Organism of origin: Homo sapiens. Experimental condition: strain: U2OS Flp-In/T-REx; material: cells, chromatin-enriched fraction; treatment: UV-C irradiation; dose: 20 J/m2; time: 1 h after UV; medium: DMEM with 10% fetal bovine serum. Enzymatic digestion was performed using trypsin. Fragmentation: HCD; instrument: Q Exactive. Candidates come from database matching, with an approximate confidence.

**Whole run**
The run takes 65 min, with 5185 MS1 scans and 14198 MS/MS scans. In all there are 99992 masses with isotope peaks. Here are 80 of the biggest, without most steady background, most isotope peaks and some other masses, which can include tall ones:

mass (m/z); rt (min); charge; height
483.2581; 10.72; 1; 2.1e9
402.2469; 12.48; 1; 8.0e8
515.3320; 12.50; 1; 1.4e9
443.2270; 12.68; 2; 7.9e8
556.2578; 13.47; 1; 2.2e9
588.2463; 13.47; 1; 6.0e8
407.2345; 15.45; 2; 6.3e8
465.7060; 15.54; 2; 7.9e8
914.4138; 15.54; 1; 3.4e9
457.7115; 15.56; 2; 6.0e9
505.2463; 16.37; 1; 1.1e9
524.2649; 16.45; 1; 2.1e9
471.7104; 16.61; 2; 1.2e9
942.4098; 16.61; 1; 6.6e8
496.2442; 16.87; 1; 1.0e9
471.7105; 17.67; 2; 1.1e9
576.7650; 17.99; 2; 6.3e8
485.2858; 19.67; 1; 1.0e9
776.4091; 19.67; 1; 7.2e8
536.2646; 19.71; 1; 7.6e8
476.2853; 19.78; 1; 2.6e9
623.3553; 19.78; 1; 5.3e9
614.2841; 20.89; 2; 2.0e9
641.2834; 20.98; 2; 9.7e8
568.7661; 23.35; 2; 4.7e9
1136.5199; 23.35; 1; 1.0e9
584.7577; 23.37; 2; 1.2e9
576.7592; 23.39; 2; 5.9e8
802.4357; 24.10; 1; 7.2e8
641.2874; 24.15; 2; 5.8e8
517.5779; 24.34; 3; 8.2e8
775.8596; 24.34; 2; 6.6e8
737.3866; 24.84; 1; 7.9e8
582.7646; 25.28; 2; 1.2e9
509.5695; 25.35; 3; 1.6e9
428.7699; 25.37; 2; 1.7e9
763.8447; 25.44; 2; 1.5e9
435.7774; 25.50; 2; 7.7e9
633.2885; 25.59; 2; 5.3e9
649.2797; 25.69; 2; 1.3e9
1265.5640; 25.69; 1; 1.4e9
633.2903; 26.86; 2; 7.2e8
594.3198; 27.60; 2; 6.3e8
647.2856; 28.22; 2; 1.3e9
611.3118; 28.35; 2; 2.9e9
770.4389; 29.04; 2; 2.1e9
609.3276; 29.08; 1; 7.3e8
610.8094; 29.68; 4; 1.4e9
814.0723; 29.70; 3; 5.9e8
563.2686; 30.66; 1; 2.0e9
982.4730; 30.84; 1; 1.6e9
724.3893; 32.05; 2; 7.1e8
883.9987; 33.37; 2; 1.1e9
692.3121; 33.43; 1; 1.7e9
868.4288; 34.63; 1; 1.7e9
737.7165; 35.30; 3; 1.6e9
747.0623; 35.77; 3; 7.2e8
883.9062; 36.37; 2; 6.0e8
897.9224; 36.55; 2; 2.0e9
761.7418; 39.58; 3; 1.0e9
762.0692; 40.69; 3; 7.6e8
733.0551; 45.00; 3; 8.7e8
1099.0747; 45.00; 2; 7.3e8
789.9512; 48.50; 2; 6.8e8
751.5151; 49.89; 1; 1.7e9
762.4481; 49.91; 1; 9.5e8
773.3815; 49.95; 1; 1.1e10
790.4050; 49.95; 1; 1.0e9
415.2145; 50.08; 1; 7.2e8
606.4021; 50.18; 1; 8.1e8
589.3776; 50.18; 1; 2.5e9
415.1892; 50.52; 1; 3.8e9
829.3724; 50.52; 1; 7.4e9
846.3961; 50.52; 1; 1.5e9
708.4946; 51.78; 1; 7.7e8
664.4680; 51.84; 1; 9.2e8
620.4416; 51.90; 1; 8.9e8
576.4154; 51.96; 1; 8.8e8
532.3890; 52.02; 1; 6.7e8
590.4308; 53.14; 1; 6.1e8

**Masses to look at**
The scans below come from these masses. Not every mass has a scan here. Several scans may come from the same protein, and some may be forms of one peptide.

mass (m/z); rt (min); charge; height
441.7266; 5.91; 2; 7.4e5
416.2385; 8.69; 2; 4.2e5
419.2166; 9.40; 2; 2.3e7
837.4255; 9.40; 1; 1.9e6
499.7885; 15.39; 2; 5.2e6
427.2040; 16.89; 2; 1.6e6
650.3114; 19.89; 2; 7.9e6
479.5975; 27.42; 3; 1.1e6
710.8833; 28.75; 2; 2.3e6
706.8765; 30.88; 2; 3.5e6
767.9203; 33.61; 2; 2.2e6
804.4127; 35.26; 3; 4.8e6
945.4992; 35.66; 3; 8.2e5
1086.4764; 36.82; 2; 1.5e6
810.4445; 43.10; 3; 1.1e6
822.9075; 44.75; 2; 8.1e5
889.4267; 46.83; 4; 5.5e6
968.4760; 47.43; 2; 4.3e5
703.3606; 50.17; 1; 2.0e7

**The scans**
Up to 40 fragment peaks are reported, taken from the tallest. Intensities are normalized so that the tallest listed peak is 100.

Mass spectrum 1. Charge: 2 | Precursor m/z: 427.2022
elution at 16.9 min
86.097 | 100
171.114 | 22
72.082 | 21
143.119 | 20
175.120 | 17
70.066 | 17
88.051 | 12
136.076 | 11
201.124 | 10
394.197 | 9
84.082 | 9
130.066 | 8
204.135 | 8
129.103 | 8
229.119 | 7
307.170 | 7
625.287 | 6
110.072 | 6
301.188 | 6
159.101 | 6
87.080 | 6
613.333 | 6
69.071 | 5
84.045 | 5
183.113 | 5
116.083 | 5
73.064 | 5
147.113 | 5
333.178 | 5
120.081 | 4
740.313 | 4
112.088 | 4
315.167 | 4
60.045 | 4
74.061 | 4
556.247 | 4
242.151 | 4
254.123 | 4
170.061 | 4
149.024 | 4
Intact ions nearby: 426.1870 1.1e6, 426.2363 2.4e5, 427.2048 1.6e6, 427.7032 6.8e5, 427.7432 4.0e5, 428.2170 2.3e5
Matches:
1) IDYEEGK (0.99)
Ion assignments: {"immonium L/I": 86.097, "immonium Y": 136.076, "a2": 201.124, "immonium K-NH3": 84.082, "y2": 204.135, "y1-H2O": 129.103, "b2": 229.119, "y5": 625.287, "immonium E-H2O": 84.045, "y1": 147.113, "y3": 333.178, "y6": 740.313, "y3-H2O": 315.167}

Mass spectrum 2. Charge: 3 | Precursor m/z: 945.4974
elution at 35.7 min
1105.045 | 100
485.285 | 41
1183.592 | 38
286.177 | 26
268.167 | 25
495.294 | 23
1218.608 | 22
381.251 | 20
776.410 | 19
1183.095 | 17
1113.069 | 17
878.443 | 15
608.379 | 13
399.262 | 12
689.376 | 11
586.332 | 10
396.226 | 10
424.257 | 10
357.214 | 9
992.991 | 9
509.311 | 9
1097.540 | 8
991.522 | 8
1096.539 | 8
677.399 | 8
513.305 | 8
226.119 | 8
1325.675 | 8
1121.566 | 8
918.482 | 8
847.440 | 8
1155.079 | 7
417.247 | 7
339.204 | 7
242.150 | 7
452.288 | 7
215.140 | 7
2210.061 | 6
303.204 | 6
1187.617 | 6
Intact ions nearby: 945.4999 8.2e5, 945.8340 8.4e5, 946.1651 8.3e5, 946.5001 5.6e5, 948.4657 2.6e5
Matches: no confident match

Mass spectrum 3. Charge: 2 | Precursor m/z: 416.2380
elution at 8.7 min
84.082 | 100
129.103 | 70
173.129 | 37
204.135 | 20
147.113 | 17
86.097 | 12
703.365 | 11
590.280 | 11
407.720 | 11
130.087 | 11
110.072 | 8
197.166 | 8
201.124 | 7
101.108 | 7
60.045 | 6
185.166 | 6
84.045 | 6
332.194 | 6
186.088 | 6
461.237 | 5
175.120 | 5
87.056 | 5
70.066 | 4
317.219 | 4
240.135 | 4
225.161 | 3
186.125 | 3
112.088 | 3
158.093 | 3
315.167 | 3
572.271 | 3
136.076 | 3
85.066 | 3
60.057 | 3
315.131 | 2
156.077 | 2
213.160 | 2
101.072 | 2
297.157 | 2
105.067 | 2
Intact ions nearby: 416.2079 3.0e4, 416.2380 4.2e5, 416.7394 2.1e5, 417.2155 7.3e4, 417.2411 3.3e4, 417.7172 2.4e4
Matches:
1) KLEEGQK (0.85)
2) KLEEQGK (0.15)
Ion assignments under the best match: {"immonium K-NH3": 84.082, "y1-H2O": 129.103, "y1": 147.113, "immonium L/I": 86.097, "y6": 703.365, "y5": 590.280, "prec-NH3++": 407.720, "y1-NH3": 130.087, "a1": 101.108, "immonium E-H2O": 84.045, "y3": 332.194, "y4": 461.237, "b2-NH3": 225.161, "y3-NH3": 315.167, "y5-H2O": 572.271, "internal EGQ": 315.131, "immonium Q": 101.072}

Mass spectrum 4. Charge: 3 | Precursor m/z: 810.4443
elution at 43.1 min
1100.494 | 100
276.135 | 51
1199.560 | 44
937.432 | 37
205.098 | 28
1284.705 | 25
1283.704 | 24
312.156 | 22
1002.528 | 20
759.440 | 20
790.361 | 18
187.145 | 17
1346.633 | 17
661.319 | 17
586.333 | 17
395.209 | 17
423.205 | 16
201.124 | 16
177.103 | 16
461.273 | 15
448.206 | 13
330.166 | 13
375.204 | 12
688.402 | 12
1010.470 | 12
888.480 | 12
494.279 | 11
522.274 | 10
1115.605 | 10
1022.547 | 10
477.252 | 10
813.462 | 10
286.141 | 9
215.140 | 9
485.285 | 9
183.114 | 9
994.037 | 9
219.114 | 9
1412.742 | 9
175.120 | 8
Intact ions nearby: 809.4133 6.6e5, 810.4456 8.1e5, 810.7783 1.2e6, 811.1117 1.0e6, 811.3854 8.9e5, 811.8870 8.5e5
Matches:
1) ISELDAFLKEPALNEANLSNLK (0.99)
Ion assignments: {"y12 iso1": 1284.705, "y12": 1283.704, "b3-H2O": 312.156, "y9": 1002.528, "y7": 759.440, "b2": 201.124, "y4": 461.273, "b3": 330.166, "y6": 688.402, "y8": 888.480, "y10": 1115.605, "b2-H2O": 183.114, "y18++": 994.037, "y13": 1412.742}
Another precursor seems to contribute: GFAFVYFENVDDAK (2+, m/z 811.39): b2 205.098, b3 276.135, b4 423.205, y4 448.206, b5 522.274, y6 661.319, y7 790.361, y8 937.432, y9 1100.494, y10 1199.560, y11 1346.633

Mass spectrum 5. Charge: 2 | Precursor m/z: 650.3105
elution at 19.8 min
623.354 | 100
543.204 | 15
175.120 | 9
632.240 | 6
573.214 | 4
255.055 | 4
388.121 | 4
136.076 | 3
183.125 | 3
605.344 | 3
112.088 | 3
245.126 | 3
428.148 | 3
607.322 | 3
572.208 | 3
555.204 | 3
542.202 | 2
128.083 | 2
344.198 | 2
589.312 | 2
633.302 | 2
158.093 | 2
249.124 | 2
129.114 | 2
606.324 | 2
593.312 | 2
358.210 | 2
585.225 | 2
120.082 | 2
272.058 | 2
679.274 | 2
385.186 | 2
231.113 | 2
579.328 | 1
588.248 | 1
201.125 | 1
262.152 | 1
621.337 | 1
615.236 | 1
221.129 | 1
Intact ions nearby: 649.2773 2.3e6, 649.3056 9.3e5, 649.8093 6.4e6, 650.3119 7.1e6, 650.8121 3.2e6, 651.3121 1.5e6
Matches: unidentified

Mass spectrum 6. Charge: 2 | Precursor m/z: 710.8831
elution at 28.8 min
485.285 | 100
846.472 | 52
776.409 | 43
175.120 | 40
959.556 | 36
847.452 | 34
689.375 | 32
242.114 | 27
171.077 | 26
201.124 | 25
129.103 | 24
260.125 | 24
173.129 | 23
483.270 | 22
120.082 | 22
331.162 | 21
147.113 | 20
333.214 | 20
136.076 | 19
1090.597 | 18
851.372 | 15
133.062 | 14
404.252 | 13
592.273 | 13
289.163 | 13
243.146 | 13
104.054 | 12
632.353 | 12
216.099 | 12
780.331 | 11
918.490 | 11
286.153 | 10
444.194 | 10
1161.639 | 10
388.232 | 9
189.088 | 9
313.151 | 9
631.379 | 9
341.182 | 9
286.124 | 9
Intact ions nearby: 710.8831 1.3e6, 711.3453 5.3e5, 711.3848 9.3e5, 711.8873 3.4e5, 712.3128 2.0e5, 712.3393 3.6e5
Matches:
1) TSAAMLSQQVASVK (0.99)
Ion assignments: {"y8": 846.472, "y9": 959.556, "b3-H2O": 242.114, "b2-H2O": 171.077, "y1-H2O": 129.103, "b3": 260.125, "b4": 331.162, "y1": 147.113, "y3": 333.214, "y10": 1090.597, "y4": 404.252, "immonium M": 104.054, "b5-H2O": 444.194, "y11": 1161.639, "b2": 189.088, "b4-H2O": 313.151, "y6": 631.379}

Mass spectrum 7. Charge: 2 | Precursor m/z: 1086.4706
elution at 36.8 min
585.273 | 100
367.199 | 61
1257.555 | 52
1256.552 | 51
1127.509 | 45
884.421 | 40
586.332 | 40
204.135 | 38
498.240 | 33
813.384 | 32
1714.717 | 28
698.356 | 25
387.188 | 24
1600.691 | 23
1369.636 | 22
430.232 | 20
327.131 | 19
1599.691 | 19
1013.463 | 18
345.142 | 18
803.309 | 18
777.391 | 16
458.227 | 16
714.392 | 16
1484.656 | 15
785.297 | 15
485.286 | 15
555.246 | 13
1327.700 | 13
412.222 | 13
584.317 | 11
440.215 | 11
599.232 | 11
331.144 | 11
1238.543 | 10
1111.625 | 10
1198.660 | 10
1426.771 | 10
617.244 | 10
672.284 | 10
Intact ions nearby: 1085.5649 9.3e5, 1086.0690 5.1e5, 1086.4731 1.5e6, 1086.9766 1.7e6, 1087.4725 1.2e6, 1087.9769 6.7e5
Matches:
1) ADTGLDDDIENEADISMYGK (0.99)
Ion assignments: {"y5": 585.273, "y3": 367.199, "y11 iso1": 1257.555, "y11": 1256.552, "y10": 1127.509, "y8": 884.421, "y2": 204.135, "y4": 498.240, "y7": 813.384, "y15": 1714.717, "y6": 698.356, "internal DTGL": 387.188, "y14 iso1": 1600.691, "y12": 1369.636, "a5": 430.232, "b4-H2O": 327.131, "y14": 1599.691, "y9": 1013.463, "b4": 345.142, "b8": 803.309, "b5": 458.227, "y13": 1484.656, "b8-H2O": 785.297, "b6-H2O": 555.246, "b5-H2O": 440.215, "y11-H2O": 1238.543}

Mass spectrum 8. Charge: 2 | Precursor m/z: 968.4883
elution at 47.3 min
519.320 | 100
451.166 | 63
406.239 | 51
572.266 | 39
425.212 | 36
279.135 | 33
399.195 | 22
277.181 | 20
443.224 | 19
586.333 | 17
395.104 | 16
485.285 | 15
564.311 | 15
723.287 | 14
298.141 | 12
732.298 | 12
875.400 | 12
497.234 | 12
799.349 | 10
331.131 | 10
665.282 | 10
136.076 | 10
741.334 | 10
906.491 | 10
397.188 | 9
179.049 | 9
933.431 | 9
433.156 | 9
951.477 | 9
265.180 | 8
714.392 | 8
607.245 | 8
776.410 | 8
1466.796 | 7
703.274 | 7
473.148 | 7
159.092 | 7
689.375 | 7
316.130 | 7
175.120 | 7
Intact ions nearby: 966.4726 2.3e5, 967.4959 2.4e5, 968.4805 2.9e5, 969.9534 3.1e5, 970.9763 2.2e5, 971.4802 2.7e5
Matches: not identified

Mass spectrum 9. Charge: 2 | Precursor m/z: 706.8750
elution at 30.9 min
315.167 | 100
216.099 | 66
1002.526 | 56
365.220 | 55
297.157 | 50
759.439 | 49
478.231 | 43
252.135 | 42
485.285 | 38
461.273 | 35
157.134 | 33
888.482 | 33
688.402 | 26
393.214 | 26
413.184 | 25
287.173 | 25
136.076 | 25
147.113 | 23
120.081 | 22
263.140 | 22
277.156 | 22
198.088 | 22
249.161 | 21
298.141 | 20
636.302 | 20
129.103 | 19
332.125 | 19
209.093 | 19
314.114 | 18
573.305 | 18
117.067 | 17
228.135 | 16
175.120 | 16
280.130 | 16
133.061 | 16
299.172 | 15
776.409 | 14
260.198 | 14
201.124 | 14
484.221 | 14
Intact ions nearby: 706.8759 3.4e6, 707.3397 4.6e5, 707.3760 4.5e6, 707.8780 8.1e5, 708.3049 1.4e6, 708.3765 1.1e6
Relative to scan 4, the neutral mass is about 1016.58 Da lighter. Recurring here: scan 4's y4, y6, y7, y8 and y9.
Matches:
1) EPALNEANLSNLK (0.99)
Ion assignments: {"internal NLS": 315.167, "y9": 1002.526, "internal NLS-H2O": 297.157, "y7": 759.439, "y4": 461.273, "y8": 888.482, "y6": 688.402, "b4-H2O": 393.214, "y1": 147.113, "b3": 298.141, "b6-H2O": 636.302, "y1-H2O": 129.103, "b2-H2O": 209.093, "b3-H2O": 280.130, "internal ALN": 299.172, "y2": 260.198}

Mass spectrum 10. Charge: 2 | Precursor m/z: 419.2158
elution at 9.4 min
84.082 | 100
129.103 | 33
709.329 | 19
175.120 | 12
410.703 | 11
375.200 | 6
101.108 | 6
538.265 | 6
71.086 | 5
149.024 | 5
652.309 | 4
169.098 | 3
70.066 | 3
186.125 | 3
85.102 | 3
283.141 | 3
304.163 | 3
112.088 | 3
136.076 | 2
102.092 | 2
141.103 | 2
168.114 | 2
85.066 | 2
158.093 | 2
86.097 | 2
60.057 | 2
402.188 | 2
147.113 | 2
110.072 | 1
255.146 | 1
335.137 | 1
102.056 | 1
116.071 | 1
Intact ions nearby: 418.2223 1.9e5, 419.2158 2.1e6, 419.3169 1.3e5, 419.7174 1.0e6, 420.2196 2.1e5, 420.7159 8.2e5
Matches:
1) KGNYAER (0.99)
Ion assignments: {"immonium K-NH3": 84.082, "y6": 709.329, "y1": 175.120, "prec-NH3++": 410.703, "y3": 375.200, "a1": 101.108, "y4": 538.265, "y5": 652.309, "b2-NH3": 169.098, "b2": 186.125, "b3-NH3": 283.141, "y2": 304.163, "immonium R-NH3": 112.088, "immonium Y": 136.076, "b2-H2O": 168.114, "y1-NH3": 158.093, "internal GNY": 335.137, "immonium E": 102.056}

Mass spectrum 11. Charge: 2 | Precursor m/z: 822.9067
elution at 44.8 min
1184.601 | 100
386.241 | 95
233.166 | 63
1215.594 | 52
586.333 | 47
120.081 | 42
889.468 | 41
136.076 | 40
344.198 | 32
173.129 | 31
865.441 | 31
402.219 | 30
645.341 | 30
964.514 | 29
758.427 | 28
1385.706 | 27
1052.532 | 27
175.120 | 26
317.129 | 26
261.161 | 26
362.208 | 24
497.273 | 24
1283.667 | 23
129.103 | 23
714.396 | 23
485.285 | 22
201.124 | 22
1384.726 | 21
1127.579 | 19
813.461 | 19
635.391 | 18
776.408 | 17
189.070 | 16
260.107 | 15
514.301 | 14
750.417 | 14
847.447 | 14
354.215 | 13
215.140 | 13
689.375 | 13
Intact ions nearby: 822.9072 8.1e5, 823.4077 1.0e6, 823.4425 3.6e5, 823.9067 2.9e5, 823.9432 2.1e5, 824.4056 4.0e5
Matches:
1) GMAGIYYMLMQPAAK (0.99)
Ion assignments: {"y4": 386.241, "y10": 1215.594, "y8": 889.468, "immonium Y": 136.076, "y6": 645.341, "y7": 758.427, "y12": 1385.706, "y9": 1052.532, "b4": 317.129, "y5-NH3": 497.273, "y1-H2O": 129.103, "y2-NH3": 201.124, "b2": 189.070, "b3": 260.107, "y5": 514.301}

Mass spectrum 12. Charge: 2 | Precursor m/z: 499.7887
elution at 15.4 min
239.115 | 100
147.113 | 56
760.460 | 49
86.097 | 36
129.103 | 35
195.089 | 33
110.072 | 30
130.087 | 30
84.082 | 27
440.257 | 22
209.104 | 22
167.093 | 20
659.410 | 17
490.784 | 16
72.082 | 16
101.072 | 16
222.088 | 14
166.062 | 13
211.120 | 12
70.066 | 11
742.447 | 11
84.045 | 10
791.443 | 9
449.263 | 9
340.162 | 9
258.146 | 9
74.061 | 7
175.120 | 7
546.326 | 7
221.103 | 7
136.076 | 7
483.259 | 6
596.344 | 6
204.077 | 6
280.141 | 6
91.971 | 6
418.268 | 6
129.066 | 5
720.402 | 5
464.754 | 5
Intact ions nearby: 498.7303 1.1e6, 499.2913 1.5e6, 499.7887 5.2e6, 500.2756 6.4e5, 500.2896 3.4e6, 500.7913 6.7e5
Matches:
1) THTIQGTIK (0.99)
Ion assignments: {"b2": 239.115, "y1": 147.113, "y7": 760.460, "immonium L/I": 86.097, "y1-H2O": 129.103, "immonium H": 110.072, "y1-NH3": 130.087, "immonium K-NH3": 84.082, "y8-H2O++": 440.257, "y6": 659.410, "prec-H2O++": 490.784, "immonium Q": 101.072, "a2": 211.120, "y7-H2O": 742.447, "immonium Q-NH3": 84.045, "y8++": 449.263, "b3": 340.162, "a1": 74.061, "y5": 546.326, "b2-H2O": 221.103, "y4": 418.268}

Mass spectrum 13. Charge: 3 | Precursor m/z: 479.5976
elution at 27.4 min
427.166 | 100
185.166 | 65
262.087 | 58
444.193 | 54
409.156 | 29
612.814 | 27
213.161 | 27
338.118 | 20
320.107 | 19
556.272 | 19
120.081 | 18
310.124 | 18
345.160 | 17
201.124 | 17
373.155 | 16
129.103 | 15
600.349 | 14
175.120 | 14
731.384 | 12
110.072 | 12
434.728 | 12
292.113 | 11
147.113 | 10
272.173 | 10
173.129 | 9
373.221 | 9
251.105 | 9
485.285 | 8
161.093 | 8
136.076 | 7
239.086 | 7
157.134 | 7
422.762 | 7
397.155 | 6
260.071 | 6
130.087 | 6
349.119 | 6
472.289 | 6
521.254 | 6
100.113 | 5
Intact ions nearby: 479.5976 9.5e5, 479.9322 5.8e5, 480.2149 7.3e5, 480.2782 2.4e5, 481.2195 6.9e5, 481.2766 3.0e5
Matches:
1) LVLAGDHMQVTPR (0.99)
Ion assignments: {"a2": 185.166, "y11++": 612.814, "b2": 213.161, "y10++": 556.272, "y5": 600.349, "y1": 175.120, "y6": 731.384, "immonium H": 110.072, "y7++": 434.728, "y2": 272.173, "y3": 373.221, "y4": 472.289}

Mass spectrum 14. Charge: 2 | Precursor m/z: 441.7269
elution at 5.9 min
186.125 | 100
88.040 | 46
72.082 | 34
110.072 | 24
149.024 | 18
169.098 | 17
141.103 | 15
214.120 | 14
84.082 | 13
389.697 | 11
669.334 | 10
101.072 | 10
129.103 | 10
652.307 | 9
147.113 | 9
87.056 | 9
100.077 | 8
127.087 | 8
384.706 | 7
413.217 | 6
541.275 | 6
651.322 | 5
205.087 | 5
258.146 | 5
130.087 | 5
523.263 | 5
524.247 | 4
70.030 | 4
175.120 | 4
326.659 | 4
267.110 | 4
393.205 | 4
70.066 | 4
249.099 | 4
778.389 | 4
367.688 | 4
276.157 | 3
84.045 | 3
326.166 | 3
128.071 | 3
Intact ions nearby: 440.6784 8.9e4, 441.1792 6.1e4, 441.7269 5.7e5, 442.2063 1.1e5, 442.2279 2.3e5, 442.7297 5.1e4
Matches:
1) NVQQHEK (0.99)
Ion assignments: {"a2": 186.125, "immonium V": 72.082, "immonium H": 110.072, "b2": 214.120, "immonium K-NH3": 84.082, "y5": 669.334, "immonium Q": 101.072, "y1-H2O": 129.103, "y5-NH3": 652.307, "y1": 147.113, "a1": 87.056, "y6++": 384.706, "y3": 413.217, "y4": 541.275, "y5-H2O": 651.322, "y2-H2O": 258.146, "y1-NH3": 130.087, "y4-H2O": 523.263, "y4-NH3": 524.247, "y5-NH3++": 326.659, "internal HE": 267.110, "internal HE-H2O": 249.099, "y2": 276.157, "immonium E-H2O": 84.045, "y5-H2O++": 326.166}

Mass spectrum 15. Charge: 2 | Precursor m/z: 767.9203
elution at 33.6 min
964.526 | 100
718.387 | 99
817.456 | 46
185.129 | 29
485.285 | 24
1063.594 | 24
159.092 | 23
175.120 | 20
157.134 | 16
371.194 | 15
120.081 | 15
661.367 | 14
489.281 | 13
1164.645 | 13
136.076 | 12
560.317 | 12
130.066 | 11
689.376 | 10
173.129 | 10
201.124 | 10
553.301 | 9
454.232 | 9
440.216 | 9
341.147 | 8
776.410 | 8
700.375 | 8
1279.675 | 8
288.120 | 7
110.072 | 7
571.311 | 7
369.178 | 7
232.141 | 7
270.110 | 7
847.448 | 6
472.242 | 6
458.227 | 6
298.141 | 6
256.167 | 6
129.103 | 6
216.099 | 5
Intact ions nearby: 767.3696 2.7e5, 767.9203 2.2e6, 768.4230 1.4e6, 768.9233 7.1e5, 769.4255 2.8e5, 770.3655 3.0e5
Matches:
1) LAADTVFVGTAGTVGR (0.99)
Ion assignments: {"y10": 964.526, "b7": 718.387, "b8": 817.456, "b2": 185.129, "y11": 1063.594, "y1": 175.120, "a2": 157.134, "b4": 371.194, "immonium F": 120.081, "y7": 661.367, "y5": 489.281, "y12": 1164.645, "y6": 560.317, "internal TV-CO": 173.129, "internal TV": 201.124, "b6-H2O": 553.301, "b5-H2O": 454.232, "b7-H2O": 700.375, "y13": 1279.675, "internal ADT": 288.120, "b6": 571.311, "y2": 232.141, "internal ADT-H2O": 270.110, "b5": 472.242, "b3": 256.167}

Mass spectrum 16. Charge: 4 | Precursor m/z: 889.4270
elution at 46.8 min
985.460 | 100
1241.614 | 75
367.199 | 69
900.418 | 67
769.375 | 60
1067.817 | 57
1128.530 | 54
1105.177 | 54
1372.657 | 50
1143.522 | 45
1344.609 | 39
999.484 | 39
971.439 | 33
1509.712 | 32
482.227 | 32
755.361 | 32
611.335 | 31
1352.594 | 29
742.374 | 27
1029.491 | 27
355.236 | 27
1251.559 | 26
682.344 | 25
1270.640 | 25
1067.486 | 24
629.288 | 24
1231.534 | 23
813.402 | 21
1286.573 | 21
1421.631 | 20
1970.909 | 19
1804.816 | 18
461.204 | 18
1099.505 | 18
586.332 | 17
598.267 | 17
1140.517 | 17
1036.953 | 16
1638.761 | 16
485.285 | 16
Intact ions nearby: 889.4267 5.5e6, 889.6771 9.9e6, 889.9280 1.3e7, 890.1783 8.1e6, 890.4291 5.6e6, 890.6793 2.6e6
Matches: no peptide assigned

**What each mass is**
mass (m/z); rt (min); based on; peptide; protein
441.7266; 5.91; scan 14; NVQQHEK; NUP205
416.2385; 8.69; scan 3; KLEEGQK; KIF20A (or a close relative)
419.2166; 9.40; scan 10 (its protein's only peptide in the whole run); KGNYAER; H2AC6 (or a close relative) (rests on one peptide)
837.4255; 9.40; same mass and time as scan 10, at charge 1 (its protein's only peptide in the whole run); KGNYAER; H2AC6 (or a close relative) (rests on one peptide)
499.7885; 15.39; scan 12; THTIQGTIK; KIF20A
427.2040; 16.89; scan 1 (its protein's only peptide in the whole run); IDYEEGK; PHF20L1 (or a close relative) (rests on one peptide)
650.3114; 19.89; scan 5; unknown; -
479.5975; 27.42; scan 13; LVLAGDHMQVTPR; HELZ2
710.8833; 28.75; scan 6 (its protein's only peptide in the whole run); TSAAMLSQQVASVK; MIDEAS (rests on one peptide)
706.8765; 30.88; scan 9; EPALNEANLSNLK; PSME1
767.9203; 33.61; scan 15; LAADTVFVGTAGTVGR; TSPYL5
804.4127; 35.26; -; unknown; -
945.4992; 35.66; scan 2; unknown; -
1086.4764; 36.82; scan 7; ADTGLDDDIENEADISMYGK; KIF20A
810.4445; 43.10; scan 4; ISELDAFLKEPALNEANLSNLK; PSME1
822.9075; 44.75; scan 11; GMAGIYYMLMQPAAK; LANCL2
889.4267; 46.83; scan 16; unknown; -
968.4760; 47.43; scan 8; unknown; -
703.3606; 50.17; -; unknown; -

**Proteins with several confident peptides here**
- Scans 3, 7 and 12: 3 peptides of Kinesin-like protein KIF20A (KIF20A, O95235). These scans cover residues 167-175, 541-560 and 733-739 of its 890 residues. 1 of the peptides could also come from a close relative.
- Scans 4 and 9: 2 peptides of Proteasome activator complex subunit 1 (PSME1, Q06323). These scans cover residues 37-58 of its 249 residues.